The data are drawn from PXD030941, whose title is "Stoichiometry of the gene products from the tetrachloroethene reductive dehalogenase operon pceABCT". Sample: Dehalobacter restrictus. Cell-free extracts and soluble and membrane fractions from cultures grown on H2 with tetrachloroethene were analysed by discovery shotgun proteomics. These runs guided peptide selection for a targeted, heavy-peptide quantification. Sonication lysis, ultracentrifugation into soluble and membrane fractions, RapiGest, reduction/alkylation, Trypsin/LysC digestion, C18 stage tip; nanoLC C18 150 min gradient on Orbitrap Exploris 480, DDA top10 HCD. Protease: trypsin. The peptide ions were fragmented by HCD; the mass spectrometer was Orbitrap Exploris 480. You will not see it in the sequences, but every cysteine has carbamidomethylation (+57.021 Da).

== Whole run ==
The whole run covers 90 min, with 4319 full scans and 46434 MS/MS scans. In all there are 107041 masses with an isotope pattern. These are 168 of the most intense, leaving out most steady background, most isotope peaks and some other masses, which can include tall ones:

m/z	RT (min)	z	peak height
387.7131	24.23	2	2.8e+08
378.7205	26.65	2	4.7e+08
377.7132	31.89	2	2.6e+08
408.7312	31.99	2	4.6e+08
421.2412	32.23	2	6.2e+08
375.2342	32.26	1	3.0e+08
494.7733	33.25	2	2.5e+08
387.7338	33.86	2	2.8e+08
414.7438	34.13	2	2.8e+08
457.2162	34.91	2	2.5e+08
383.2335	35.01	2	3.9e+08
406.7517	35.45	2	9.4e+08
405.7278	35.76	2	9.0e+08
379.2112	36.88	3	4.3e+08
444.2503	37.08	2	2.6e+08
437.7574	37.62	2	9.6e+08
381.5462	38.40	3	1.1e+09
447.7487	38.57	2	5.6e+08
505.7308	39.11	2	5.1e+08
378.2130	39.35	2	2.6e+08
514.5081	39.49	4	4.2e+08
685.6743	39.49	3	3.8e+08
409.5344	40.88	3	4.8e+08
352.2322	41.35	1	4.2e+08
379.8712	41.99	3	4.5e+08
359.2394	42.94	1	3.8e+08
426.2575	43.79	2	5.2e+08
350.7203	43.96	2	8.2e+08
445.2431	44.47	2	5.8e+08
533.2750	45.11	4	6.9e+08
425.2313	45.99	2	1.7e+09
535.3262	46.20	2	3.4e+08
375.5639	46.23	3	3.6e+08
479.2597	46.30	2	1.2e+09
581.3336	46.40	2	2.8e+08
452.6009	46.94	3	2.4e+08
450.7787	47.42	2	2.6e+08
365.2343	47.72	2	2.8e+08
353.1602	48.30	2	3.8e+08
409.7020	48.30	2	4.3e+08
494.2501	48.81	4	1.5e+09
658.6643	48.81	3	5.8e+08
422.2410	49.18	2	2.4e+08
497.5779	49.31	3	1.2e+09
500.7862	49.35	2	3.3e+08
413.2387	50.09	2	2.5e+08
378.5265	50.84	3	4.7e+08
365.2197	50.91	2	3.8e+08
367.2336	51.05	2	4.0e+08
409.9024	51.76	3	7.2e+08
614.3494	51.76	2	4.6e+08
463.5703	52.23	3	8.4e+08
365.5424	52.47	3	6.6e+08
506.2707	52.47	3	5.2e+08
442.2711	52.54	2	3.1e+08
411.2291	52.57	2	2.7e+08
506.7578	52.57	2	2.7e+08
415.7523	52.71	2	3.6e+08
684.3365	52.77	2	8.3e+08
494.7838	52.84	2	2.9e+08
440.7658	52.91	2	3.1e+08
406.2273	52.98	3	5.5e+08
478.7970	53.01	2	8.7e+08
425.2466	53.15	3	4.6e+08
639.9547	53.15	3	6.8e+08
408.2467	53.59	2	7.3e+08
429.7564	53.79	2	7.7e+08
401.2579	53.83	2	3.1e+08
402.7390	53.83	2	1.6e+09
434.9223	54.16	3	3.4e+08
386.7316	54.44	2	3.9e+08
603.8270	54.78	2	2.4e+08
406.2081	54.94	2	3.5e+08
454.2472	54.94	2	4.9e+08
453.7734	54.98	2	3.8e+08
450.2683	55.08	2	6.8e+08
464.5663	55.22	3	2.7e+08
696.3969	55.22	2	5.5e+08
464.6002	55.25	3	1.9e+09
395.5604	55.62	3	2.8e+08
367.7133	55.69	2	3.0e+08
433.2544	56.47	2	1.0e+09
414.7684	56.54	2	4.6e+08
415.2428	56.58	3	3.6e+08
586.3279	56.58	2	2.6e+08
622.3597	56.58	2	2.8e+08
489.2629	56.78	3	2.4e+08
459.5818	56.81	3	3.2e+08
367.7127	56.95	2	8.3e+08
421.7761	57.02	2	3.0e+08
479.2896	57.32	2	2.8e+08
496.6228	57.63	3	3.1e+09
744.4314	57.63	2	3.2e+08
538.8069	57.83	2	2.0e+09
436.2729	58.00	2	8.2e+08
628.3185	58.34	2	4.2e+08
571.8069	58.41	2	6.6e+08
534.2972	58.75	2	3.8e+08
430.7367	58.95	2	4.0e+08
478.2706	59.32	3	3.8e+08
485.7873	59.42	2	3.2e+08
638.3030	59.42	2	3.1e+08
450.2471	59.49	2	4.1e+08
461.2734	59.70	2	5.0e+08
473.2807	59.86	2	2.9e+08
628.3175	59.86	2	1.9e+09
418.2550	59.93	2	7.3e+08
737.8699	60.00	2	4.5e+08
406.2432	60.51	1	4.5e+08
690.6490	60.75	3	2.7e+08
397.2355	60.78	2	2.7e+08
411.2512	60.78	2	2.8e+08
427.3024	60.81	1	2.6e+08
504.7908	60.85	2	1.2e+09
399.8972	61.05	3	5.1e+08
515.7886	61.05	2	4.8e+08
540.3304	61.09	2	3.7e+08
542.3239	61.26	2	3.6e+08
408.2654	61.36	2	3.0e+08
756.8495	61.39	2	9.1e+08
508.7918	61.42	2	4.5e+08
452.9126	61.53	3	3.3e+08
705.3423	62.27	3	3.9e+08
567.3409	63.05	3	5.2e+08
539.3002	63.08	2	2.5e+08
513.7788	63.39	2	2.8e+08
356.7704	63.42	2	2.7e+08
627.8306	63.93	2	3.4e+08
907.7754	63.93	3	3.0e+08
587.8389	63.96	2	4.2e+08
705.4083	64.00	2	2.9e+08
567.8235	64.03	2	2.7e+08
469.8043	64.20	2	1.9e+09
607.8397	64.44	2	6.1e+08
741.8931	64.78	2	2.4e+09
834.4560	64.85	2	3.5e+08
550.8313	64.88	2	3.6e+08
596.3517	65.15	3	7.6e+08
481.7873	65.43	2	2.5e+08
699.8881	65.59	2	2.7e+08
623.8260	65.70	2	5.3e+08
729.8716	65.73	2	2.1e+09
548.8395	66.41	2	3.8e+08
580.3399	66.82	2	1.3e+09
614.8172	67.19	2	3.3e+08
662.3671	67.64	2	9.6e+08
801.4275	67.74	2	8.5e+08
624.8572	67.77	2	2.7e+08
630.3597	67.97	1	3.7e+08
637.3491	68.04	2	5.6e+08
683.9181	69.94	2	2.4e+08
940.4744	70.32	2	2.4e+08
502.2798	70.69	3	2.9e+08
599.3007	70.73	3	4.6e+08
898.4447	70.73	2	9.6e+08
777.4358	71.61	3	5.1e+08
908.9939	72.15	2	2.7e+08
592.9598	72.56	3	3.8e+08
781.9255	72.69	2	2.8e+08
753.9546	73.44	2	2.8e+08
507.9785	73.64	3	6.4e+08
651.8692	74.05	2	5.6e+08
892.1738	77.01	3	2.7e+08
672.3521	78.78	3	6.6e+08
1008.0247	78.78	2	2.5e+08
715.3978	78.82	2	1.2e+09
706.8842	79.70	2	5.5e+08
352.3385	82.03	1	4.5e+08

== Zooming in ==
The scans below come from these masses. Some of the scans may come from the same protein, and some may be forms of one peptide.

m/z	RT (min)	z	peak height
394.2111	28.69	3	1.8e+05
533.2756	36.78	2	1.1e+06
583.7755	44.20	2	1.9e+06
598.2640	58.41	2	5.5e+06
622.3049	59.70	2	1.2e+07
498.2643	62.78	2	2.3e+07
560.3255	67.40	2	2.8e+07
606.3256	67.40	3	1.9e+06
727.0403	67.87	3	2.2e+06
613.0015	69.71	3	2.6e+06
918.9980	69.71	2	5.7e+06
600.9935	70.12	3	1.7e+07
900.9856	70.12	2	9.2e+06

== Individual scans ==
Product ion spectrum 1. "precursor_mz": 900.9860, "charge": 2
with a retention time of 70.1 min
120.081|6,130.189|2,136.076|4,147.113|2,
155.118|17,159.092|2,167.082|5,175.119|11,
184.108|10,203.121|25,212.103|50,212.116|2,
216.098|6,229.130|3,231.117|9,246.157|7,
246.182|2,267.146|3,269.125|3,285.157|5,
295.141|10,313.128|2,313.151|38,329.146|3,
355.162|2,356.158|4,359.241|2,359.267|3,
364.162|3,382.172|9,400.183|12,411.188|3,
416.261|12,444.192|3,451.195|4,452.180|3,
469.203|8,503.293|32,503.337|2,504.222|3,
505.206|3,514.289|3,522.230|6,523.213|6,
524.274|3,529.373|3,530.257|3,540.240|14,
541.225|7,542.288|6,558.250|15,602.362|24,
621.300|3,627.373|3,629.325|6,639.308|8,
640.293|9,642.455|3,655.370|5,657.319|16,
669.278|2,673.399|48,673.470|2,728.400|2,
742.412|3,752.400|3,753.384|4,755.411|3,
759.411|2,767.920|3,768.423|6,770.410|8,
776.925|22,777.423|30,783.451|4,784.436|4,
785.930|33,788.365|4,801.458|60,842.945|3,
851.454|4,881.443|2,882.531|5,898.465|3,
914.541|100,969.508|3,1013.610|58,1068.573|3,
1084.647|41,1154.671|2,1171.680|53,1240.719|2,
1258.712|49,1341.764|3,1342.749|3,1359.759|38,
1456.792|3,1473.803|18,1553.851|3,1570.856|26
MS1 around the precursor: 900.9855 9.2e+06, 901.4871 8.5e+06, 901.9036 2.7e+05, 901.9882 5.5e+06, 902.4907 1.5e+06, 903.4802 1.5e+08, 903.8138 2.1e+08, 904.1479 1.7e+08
Top hit: VMPNTSSAVLQAVSGLAR
Match confidence: secure
Other candidates: none
Fragment matches:
  175.119 y1
  184.108 int PN-28
  203.121 a2
  212.103 int PN
  216.098 int NT
  229.130 y2-17
  231.117 b2
  246.157 y2
  295.141 int PNT-18
  313.151 int PNT
  359.241 y3
  400.183 int PNTS
  416.261 y4
  444.192 int MPNT
  503.293 y5
  558.250 int PNTSSA
  602.362 y6
  673.399 y7
  728.400 y15-18(2+)
  776.925 y16-18(2+)
  777.423 y16-17(2+)
  783.451 y8-18
  784.436 y8-17
  785.930 y16(2+)
  788.365 b8
  801.458 y8
  842.945 y17-17(2+)
  851.454 y17(2+)
  914.541 y9
  1013.610 y10
  1084.647 y11
  1171.680 y12
  1258.712 y13
  1359.759 y14
  1473.803 y15
  1570.856 y16

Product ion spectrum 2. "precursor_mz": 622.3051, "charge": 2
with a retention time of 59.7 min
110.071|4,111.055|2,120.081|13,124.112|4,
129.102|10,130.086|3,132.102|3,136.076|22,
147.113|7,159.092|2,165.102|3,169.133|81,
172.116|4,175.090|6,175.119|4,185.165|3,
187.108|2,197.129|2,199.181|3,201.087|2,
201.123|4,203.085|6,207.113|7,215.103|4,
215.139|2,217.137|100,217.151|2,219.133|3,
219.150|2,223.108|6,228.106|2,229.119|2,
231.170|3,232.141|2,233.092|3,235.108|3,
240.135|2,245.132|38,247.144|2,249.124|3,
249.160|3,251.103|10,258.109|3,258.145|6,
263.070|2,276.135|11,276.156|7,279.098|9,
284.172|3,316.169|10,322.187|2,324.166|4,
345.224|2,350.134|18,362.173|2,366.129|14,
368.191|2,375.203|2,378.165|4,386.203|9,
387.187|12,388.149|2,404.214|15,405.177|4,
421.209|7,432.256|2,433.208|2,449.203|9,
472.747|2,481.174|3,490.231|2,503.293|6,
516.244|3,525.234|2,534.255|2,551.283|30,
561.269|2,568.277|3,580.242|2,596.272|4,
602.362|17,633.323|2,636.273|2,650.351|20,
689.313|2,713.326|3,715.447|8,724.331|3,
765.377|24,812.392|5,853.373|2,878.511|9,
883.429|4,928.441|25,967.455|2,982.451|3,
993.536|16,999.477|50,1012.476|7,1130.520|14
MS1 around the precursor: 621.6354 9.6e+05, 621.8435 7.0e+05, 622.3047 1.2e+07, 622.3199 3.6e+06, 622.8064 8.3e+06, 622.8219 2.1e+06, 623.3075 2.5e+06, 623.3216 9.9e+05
Top hit: IMAYDVFQEK
Match confidence: secure
Other candidates: none
Fragment matches:
  120.081 immonium F
  129.102 y1-18
  130.086 y1-17
  136.076 immonium Y
  147.113 y1
  175.090 int MA-28
  187.108 int DV-28
  203.085 int MA
  207.113 int AY-28
  215.103 int DV
  217.137 a2
  219.150 int VF-28
  235.108 int AY
  245.132 b2
  247.144 int VF
  251.103 int YD-28
  258.109 int QE
  258.145 y2-18
  276.135 int FQ
  276.156 y2
  279.098 int YD
  316.169 b3
  350.134 int AYD
  362.173 int DVF
  375.203 int VFQ
  378.165 int YDV
  386.203 y3-18
  387.187 y3-17
  404.214 y3
  405.177 int FQE
  449.203 int AYDV
  481.174 int MAYD
  490.231 int DVFQ
  525.234 int YDVF
  534.255 y4-17
  551.283 y4
  633.323 y5-17
  650.351 y5
  765.377 y6
  928.441 y7
  982.451 y8-17
  999.477 y8
  1130.520 y9

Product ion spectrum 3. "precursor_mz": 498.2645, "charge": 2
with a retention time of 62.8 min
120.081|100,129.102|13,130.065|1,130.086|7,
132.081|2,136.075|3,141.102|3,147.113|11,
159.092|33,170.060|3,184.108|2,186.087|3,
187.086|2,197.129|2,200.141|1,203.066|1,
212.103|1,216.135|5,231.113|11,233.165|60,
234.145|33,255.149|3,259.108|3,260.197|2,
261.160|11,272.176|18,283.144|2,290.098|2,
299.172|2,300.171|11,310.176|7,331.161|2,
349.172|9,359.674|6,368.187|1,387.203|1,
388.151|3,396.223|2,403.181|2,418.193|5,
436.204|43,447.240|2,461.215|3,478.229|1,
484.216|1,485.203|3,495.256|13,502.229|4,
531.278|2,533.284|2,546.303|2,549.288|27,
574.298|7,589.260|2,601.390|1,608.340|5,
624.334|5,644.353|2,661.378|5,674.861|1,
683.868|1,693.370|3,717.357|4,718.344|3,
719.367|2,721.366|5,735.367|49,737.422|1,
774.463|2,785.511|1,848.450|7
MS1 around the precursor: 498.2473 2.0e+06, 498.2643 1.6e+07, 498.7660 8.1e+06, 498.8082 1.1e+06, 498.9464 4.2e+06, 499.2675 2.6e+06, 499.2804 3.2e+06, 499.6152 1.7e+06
Top hit: FLWISDSK
Match confidence: secure
Other candidates: none
Fragment matches:
  120.081 immonium F
  129.102 y1-18
  130.086 y1-17
  147.113 y1
  159.092 immonium W
  203.066 int SD
  216.135 y2-18
  233.165 a2
  234.145 y2
  261.160 b2
  272.176 int LW-28
  290.098 int SDS
  300.171 int LW
  331.161 y3-18
  349.172 y3
  359.674 y6-17(2+)
  368.187 y6(2+)
  387.203 int WIS
  403.181 int ISDS
  418.193 y4-18
  436.204 y4
  447.240 b3
  502.229 int WISD
  531.278 y5-18
  549.288 y5
  717.357 y6-18
  718.344 y6-17
  735.367 y6
  848.450 y7

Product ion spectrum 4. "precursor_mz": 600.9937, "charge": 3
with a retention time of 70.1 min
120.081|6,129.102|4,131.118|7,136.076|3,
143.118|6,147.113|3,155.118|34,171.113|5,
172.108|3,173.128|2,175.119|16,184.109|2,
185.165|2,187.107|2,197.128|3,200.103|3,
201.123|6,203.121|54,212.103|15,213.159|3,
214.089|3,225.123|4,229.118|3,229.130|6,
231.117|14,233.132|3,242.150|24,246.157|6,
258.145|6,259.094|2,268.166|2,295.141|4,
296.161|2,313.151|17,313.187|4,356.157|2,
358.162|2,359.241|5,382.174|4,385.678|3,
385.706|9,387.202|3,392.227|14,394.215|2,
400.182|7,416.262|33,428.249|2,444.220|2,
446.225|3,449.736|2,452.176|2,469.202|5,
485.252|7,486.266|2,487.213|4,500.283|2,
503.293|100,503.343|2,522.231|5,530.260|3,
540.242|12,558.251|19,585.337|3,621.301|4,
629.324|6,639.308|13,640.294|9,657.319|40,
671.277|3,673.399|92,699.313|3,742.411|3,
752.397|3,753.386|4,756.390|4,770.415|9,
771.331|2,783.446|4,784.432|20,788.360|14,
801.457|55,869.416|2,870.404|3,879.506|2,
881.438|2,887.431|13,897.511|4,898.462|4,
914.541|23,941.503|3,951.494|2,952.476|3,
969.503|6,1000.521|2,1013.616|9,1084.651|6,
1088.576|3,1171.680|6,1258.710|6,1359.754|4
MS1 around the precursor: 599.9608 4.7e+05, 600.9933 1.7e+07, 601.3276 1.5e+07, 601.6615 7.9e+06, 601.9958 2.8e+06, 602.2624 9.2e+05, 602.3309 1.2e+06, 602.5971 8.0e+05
The same neutral mass as scan 1, in a different charge state and at about the same time. Shared peaks include scan 1's y7, y8, y9, y10, y11, y12, y13 and y14.
Top hit: VMPNTSSAVLQAVSGLAR
Match confidence: secure
Other candidates: none
Fragment matches:
  143.118 int AV-28
  171.113 int AV
  172.108 int QA-28
  175.119 y1
  184.109 int PN-28
  185.165 int VL-28
  187.107 int VS
  200.103 int QA
  203.121 a2
  212.103 int PN
  213.159 int VL
  229.130 y2-17
  231.117 b2
  242.150 int LQ
  246.157 y2
  258.145 int SAV
  295.141 int PNT-18
  313.151 int PNT
  313.187 int LQA
  359.241 y3
  392.227 y8-18(2+)
  400.182 int PNTS
  416.262 y4
  486.266 y5-17
  487.213 int PNTSS
  503.293 y5
  558.251 int PNTSSA
  585.337 y6-17
  673.399 y7
  699.313 b7-18
  771.331 b8-17
  783.446 y8-18
  784.432 y8-17
  788.360 b8
  801.457 y8
  869.416 b9-18
  870.404 b9-17
  887.431 b9
  897.511 y9-17
  914.541 y9
  1000.521 b10
  1013.616 y10
  1084.651 y11
  1171.680 y12
  1258.710 y13
  1359.754 y14

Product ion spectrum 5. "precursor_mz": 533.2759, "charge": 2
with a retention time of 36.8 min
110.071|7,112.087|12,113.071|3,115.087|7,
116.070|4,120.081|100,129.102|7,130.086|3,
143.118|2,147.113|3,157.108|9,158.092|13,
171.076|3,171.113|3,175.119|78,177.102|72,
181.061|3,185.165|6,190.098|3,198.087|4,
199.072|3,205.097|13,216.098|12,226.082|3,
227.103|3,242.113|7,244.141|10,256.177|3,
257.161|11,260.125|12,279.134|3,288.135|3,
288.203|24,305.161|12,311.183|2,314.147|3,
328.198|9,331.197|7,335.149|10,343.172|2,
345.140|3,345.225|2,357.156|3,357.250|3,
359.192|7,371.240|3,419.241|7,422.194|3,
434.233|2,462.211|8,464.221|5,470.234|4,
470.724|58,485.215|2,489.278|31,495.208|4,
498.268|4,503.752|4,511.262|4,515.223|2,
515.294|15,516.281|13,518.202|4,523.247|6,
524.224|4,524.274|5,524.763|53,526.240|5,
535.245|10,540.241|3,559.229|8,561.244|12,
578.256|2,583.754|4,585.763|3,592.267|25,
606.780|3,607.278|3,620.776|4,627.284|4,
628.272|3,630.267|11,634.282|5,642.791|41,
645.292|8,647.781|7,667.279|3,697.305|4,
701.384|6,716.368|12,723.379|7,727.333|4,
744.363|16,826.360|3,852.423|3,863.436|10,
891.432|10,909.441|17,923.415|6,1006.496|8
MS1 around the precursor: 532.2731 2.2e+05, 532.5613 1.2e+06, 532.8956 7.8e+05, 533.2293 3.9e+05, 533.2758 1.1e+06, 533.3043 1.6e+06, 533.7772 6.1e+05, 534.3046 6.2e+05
Top hit: RGENTSVFR
Match confidence: secure
Other candidates: none
Fragment matches:
  112.087 immonium R-17
  120.081 immonium F
  157.108 y1-18
  158.092 y1-17
  175.119 y1
  305.161 y2-17
  314.147 b6-18(2+)
  343.172 b3
  345.140 int ENT
  524.274 prec-18(2+)
  524.763 prec-17(2+)
  627.284 b6-18
  628.272 b6-17
  645.292 b6
  716.368 a7
  723.379 y6
  727.333 b7-17
  744.363 b7
  852.423 y7
  863.436 a8
  891.432 b8
  909.441 y8

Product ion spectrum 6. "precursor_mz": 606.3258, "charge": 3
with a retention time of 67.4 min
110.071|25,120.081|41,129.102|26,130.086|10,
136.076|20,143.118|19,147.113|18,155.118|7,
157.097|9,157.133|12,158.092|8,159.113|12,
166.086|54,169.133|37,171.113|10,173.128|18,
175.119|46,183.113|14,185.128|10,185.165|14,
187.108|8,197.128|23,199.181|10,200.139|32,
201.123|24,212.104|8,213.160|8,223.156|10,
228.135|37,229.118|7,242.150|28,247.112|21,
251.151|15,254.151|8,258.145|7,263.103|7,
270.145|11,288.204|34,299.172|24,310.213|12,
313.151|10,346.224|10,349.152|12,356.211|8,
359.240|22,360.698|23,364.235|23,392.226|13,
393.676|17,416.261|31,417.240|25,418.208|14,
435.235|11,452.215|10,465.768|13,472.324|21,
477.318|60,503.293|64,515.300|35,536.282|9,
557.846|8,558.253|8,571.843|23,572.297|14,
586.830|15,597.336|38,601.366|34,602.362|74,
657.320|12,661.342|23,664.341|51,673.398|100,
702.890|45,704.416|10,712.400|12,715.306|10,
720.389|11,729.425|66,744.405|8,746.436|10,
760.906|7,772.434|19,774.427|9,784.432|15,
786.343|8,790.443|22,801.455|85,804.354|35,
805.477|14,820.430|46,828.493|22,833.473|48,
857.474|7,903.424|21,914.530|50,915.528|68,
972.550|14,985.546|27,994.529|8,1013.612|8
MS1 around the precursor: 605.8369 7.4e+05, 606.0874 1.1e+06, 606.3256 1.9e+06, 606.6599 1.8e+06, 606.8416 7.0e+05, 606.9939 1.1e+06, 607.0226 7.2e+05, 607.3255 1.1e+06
Relative to scan 4, this peptide measures about 16.00 Da heavier. Recurring here: that scan's y1, y3, y4, y5, y7, y8 and y10. Moved by the same mass: scan 4's b2 to 247.112, b8 to 804.354, b9 to 903.424.
Top hit: VM(ox)PNTSSAVLQAVSGLAR
Match confidence: secure
Other candidates: none
Fragment matches:
  158.092 y1-17
  175.119 y1
  183.113 b2-64
  242.150 int GLA
  247.112 b2
  258.145 int SAV
  299.172 int QAV
  313.151 int PNT
  359.240 y3
  392.226 y8-18(2+)
  416.261 y4
  503.293 y5
  558.253 int PNTSSA
  602.362 y6
  673.398 y7
  715.306 b7-18
  784.432 y8-17
  786.343 b8-18
  801.455 y8
  804.354 b8
  903.424 b9
  1013.612 y10
Probable co-eluting peptide: RANQLHIPVIFDPVGVGATPYR/4 at m/z 605.84, with y3 435.235, y4 536.282, y6 664.341, b6 720.389, y8 820.430, b7 833.473

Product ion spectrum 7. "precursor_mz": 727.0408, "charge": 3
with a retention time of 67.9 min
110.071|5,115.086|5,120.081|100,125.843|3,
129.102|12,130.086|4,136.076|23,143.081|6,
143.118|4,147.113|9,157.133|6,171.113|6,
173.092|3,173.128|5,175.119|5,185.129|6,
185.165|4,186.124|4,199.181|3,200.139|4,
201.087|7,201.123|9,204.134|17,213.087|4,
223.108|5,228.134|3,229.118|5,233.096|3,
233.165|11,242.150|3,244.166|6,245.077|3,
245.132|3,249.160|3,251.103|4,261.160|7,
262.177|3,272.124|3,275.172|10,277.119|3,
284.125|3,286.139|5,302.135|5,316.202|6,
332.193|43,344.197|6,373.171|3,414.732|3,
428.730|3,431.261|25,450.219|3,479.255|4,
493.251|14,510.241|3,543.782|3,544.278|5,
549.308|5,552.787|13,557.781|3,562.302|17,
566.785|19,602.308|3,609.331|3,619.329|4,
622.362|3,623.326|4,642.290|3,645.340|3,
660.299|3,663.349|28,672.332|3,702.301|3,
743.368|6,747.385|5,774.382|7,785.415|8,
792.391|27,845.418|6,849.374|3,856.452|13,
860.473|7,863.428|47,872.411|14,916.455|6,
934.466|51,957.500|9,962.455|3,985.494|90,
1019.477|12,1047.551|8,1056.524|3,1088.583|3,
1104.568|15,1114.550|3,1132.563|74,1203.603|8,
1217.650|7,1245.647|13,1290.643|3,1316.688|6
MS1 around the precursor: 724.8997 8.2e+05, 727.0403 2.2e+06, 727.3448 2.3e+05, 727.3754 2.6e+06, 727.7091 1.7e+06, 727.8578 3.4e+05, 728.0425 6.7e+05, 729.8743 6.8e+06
Top hit: LGLTRDEAEFLAAETMVGAGK
Match confidence: secure
Other candidates: none
Fragment matches:
  115.086 int AA-28
  120.081 immonium F
  129.102 y1-18
  130.086 y1-17
  143.081 int AA
  143.118 a2
  147.113 y1
  157.133 int LA-28
  171.113 b2
  173.092 int EA-28
  185.129 int LA
  186.124 y2-18
  201.087 int EA
  204.134 y2
  228.134 int VGA
  233.096 int TM
  233.165 int FL-28
  245.077 int DE
  261.160 int FL
  272.124 int AAE
  275.172 y3
  277.119 int EF
  284.125 int AET-18
  302.135 int AET
  332.193 y4
  373.171 int AAET
  428.730 b8(2+)
  431.261 y5
  493.251 b9(2+)
  557.781 b10-18(2+)
  562.302 y6
  566.785 b10(2+)
  623.326 b11(2+)
  645.340 y7-18
  663.349 y7
  774.382 y8-18
  785.415 b7
  792.391 y8
  845.418 y9-18
  856.452 b8
  863.428 y9
  916.455 y10-18
  934.466 y10
  957.500 a9
  985.494 b9
  1047.551 y11
  1104.568 a10
  1114.550 b10-18
  1132.563 b10
  1217.650 a11
  1245.647 b11
  1316.688 b12

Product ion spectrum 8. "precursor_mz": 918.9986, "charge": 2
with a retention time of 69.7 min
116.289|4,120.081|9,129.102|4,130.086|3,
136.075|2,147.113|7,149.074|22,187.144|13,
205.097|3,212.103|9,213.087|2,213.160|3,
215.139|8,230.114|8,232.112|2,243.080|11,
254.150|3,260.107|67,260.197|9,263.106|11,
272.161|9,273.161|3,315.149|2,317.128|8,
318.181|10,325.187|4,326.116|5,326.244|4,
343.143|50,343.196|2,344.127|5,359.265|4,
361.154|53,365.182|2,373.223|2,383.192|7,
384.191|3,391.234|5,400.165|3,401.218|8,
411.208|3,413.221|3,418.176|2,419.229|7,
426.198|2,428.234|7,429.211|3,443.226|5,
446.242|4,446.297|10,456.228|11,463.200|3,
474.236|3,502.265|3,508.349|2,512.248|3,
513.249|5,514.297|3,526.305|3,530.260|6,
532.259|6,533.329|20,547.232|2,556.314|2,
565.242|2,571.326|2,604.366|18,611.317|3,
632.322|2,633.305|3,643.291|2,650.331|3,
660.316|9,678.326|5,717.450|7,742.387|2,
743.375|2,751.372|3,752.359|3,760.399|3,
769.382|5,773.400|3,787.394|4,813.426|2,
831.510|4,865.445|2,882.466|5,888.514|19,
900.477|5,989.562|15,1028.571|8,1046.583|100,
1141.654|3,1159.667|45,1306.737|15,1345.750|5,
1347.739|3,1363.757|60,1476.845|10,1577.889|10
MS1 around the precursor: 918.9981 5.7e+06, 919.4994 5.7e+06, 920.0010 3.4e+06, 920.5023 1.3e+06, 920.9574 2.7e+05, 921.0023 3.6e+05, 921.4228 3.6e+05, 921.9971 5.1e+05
Top hit: MQTIGFIGTGNLASSVIK
Match confidence: secure
Other candidates: none
Fragment matches:
  120.081 immonium F
  129.102 y1-18
  130.086 y1-17
  147.113 y1
  187.144 int TI-28
  205.097 int GF
  212.103 int QT-18
  213.160 int VI
  215.139 int TI
  230.114 int QT
  232.112 a2
  243.080 b2-17
  254.150 int TIG-18
  260.107 b2
  260.197 y2
  272.161 int TIG
  318.181 int IGF
  325.187 int QTI-18
  343.143 b3-18
  343.196 int QTI
  344.127 b3-17
  359.265 y3
  361.154 b3
  419.229 int TIGF
  446.242 a4
  446.297 y4
  456.228 b4-18
  474.236 b4
  513.249 b5-18
  533.329 y5
  604.366 y6
  650.331 a6
  660.316 b6-18
  678.326 b6
  717.450 y7
  773.400 b7-18
  888.514 y9
  989.562 y10
  1028.571 y11-18
  1046.583 y11
  1141.654 y12-18
  1159.667 y12
  1306.737 y13
  1345.750 y14-18
  1363.757 y14
  1476.845 y15
  1577.889 y16

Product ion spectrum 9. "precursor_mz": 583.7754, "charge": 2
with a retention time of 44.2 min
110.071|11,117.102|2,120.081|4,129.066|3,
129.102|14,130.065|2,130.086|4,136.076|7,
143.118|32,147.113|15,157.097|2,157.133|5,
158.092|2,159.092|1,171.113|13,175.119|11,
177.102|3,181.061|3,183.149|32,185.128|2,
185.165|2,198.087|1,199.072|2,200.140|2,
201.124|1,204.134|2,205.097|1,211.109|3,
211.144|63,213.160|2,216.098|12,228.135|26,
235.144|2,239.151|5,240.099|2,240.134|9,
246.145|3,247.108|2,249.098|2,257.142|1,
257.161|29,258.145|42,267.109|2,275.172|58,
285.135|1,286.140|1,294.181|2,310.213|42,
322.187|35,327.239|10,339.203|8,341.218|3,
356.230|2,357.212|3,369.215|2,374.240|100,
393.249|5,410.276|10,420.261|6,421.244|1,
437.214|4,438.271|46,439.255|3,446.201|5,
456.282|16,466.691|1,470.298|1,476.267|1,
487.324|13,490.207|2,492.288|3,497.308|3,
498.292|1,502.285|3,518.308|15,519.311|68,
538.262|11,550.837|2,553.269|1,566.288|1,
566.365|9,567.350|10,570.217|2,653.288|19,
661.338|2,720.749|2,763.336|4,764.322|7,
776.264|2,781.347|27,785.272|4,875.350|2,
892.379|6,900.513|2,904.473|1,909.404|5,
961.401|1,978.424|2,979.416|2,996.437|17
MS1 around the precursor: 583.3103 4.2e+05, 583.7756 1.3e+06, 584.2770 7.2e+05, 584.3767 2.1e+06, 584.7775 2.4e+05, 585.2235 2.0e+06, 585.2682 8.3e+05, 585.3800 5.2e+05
Top hit: GLSQQDTDFR
Match confidence: secure
Other candidates: none
Fragment matches:
  120.081 immonium F
  143.118 a2
  158.092 y1-17
  171.113 b2
  175.119 y1
  240.134 b3-18
  258.145 b3
  322.187 y2
  437.214 y3
  446.201 y7-18(2+)
  490.207 y8-17(2+)
  538.262 y4
  653.288 y5
  763.336 y6-18
  764.322 y6-17
  781.347 y6
  892.379 y7-17
  909.404 y7
  978.424 y8-18
  979.416 y8-17
  996.437 y8

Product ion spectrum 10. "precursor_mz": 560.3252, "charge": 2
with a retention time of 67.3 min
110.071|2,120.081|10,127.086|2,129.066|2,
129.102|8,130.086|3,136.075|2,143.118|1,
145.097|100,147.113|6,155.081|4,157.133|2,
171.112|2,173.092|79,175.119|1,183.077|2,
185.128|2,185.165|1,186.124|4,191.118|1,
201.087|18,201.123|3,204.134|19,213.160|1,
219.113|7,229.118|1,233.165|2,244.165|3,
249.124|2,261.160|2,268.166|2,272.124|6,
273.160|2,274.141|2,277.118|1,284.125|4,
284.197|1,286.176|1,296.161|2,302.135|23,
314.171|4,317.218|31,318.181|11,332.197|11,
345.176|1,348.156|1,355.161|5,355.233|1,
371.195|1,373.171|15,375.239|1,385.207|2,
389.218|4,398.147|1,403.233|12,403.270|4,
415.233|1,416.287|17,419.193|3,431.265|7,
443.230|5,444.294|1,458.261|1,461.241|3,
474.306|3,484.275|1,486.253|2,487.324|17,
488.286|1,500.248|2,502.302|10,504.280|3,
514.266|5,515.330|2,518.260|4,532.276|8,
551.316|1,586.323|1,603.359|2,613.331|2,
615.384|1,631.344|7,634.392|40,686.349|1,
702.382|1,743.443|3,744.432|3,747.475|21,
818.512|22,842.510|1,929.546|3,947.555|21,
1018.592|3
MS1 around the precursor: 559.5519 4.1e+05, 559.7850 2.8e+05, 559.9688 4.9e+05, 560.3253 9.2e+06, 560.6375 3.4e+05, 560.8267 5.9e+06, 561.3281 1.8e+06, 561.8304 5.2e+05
Top hit: TAEAIFAVLGK
Match confidence: secure
Other candidates: none
Fragment matches:
  120.081 immonium F
  129.102 y1-18
  130.086 y1-17
  143.118 int AV-28
  145.097 a2
  147.113 y1
  155.081 b2-18
  157.133 int AI-28
  171.112 int AV
  173.092 b2
  183.077 int AE-18
  185.128 int AI
  185.165 int VL-28
  186.124 y2-18
  191.118 int FA-28
  201.087 int AE
  204.134 y2
  213.160 int VL
  219.113 int FA
  233.165 int IF-28
  244.165 y5(2+)
  261.160 int IF
  272.124 int AEA
  274.141 a3
  284.125 b3-18
  284.197 int AVL
  296.161 int EAI-18
  302.135 b3
  314.171 int EAI
  317.218 y3
  318.181 int FAV
  332.197 int AIF
  345.176 a4
  355.161 b4-18
  373.171 b4
  385.207 int AEAI
  403.233 int AIFA
  416.287 y4
  431.265 int IFAV
  458.261 a5
  461.241 int EAIF
  486.253 b5
  487.324 y5
  551.316 prec-18(2+)
  634.392 y6
  686.349 b7-18
  747.475 y7
  818.512 y8
  929.546 y9-18
  947.555 y9
  1018.592 y10

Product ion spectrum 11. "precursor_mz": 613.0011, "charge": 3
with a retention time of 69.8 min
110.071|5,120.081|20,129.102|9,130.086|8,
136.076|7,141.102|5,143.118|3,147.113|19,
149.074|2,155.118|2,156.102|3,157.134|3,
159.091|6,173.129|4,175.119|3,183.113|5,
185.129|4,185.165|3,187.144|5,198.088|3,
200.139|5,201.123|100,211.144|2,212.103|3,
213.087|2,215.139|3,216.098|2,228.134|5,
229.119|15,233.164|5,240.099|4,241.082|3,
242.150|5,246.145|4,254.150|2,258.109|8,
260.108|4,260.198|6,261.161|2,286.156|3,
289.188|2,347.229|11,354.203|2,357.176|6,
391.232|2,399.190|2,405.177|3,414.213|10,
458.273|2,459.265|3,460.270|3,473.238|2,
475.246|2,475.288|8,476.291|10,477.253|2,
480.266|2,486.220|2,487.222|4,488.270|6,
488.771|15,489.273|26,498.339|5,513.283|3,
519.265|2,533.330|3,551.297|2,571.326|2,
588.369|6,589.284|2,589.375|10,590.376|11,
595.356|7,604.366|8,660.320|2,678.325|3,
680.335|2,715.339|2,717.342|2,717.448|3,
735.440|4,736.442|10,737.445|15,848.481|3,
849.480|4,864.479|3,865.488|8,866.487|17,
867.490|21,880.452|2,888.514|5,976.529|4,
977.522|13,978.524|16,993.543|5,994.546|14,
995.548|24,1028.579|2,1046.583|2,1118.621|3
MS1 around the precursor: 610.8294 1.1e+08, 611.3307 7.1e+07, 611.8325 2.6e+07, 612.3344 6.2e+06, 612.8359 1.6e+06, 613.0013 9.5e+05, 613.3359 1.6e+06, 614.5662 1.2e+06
The same neutral mass as scan 8, at another charge and at about the same time. The peaks in common include that scan's b6, y1, y2, y5, y6, y7, y9 and y11.
Top hit: MQTIGFIGTGNLASSVIK
Match confidence: probable
Other candidates: none
Fragment matches:
  120.081 immonium F
  129.102 y1-18
  130.086 y1-17
  147.113 y1
  215.139 y4-17(2+)
  260.108 b2
  260.198 y2
  533.330 y5
  571.326 y12-18(2+)
  604.366 y6
  660.320 b6-18
  678.325 b6
  717.448 y7
  888.514 y9
  1028.579 y11-18
  1046.583 y11

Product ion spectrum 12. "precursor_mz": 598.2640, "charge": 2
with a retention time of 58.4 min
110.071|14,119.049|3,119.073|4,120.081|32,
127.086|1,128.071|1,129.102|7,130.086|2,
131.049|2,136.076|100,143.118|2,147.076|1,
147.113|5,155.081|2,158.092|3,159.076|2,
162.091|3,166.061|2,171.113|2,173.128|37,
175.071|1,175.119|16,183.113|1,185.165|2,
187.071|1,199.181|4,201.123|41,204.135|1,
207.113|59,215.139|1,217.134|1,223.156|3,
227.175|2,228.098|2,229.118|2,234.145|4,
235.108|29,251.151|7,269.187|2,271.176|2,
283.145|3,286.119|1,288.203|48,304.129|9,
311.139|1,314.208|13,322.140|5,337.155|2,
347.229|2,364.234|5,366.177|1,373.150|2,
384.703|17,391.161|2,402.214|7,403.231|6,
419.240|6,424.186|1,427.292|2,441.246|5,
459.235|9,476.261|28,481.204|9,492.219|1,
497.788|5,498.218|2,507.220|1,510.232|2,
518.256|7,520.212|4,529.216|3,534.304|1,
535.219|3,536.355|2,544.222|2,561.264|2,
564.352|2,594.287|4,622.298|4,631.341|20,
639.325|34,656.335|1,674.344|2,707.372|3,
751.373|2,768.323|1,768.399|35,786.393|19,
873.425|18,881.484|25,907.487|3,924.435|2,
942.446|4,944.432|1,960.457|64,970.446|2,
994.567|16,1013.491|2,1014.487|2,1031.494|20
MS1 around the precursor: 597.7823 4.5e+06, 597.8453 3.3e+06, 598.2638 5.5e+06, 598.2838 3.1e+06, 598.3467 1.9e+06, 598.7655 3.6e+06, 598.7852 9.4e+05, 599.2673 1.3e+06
Top hit: none found
A peptide near this m/z would explain some peaks: TVILHLDDLR/2 at m/z 597.85, with y1 175.119, b2 201.123, y2 288.203, b3 314.208, y3 403.231, b4 427.292, y4 518.256, b5 564.352, y5 631.341, y6 768.399, y7 881.484, b8 907.487, y8 994.567

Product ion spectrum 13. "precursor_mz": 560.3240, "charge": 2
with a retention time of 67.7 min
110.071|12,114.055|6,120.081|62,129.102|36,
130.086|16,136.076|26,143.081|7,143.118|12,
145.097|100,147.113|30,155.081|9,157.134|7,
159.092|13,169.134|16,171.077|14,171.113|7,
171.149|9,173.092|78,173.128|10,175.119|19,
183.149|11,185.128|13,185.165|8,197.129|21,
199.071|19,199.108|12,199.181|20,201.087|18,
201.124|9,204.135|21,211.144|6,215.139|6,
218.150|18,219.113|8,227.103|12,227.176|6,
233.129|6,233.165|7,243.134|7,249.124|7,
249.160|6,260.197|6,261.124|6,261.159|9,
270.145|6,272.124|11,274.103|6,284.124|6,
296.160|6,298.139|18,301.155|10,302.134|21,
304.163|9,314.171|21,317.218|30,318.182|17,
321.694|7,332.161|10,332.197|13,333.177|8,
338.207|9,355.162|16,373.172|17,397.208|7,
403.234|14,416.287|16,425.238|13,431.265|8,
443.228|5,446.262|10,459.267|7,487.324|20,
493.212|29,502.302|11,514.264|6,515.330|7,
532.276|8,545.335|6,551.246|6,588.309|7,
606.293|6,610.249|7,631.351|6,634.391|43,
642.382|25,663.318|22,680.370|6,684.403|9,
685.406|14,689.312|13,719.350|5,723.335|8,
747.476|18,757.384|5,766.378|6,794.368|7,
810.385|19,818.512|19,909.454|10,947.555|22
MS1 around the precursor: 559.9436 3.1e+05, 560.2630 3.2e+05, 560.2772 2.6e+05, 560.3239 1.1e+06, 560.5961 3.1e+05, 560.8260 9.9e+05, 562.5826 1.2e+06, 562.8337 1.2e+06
The same precursor as scan 10 and at about the same time. Shared peaks include scan 10's y2, y3, y4, y5, y6, y7, y8 and y9.
Top hit: TAEAIFAVLGK
Match confidence: secure
Other candidates: none
Fragment matches:
  120.081 immonium F
  129.102 y1-18
  130.086 y1-17
  145.097 a2
  147.113 y1
  155.081 b2-18
  173.092 b2
  204.135 y2
  272.124 int AEA
  284.124 b3-18
  296.160 int EAI-18
  302.134 b3
  314.171 int EAI
  317.218 y3
  318.182 int FAV
  332.197 int AIF
  355.162 b4-18
  373.172 b4
  403.234 int AIFA
  416.287 y4
  431.265 int IFAV
  487.324 y5
  634.391 y6
  747.476 y7
  818.512 y8
  947.555 y9
Probable co-eluting peptide: VGFALGQDGLMEGLNR/3 at m/z 559.62, with y1 175.119, b3 304.163, y4 459.267, y5 588.309, y6 719.350

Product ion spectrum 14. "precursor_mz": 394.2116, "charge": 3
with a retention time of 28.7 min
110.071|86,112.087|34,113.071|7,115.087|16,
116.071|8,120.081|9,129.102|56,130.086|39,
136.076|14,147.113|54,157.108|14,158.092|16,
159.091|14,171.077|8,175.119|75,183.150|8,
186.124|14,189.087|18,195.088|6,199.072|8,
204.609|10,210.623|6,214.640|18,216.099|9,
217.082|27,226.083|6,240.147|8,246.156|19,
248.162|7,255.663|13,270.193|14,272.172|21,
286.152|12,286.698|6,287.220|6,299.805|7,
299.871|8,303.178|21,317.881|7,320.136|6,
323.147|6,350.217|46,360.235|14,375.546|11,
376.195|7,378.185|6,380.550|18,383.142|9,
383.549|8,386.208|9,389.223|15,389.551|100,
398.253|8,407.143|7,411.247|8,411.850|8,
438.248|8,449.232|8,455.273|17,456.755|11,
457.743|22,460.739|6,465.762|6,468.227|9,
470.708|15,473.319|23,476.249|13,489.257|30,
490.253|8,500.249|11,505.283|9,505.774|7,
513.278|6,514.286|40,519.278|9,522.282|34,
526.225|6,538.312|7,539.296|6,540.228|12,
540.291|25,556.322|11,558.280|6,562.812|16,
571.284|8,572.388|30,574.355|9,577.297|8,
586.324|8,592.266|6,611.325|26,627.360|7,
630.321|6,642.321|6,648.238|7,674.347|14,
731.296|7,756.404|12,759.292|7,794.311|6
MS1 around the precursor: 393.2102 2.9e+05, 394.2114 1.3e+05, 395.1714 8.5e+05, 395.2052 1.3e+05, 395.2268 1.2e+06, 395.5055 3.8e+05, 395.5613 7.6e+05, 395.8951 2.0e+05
Top hit: HNRVPTTEAR
Match confidence: probable
Other candidates: none
Fragment matches:
  110.071 immonium H
  112.087 immonium R-17
  157.108 y1-18
  158.092 y1-17
  175.119 y1
  204.609 b3(2+)
  246.156 y2
  456.755 y8-17(2+)
  476.249 y4
  490.253 b4-17
  513.278 y9-18(2+)
  522.282 y9(2+)
  577.297 y5
  586.324 b5-18
  674.347 y6

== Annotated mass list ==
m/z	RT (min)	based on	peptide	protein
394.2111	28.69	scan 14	HNRVPTTEAR	Nucleoside kinase (A0A857DME8)
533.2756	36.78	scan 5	RGENTSVFR	Nucleoside kinase (A0A857DME8)
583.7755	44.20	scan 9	GLSQQDTDFR	proC
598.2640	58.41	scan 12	unknown	-
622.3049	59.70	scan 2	IMAYDVFQEK	proC
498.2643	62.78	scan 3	FLWISDSK	proC
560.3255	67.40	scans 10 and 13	TAEAIFAVLGK	proC
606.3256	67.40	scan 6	VM(ox)PNTSSAVLQAVSGLAR	proC
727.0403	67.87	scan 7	LGLTRDEAEFLAAETMVGAGK	proC
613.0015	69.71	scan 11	MQTIGFIGTGNLASSVIK	proC
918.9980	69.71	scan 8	MQTIGFIGTGNLASSVIK	proC
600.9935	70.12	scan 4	VMPNTSSAVLQAVSGLAR	proC
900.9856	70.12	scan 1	VMPNTSSAVLQAVSGLAR	proC

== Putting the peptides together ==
- Scans 1, 2, 3, 4, 6, 7, 8, 9, 10, 11 and 13: 7 peptides of Pyrroline-5-carboxylate reductase (proC, A0A857DK58). These scans cover residues 1-38, 113-130, 141-159 and 188-208 of its 266 residues.
- Scans 5 and 14: 2 peptides of Nucleoside kinase (GQ588_06530, A0A857DME8). These scans cover residues 354-363 and 391-399 of its 475 residues.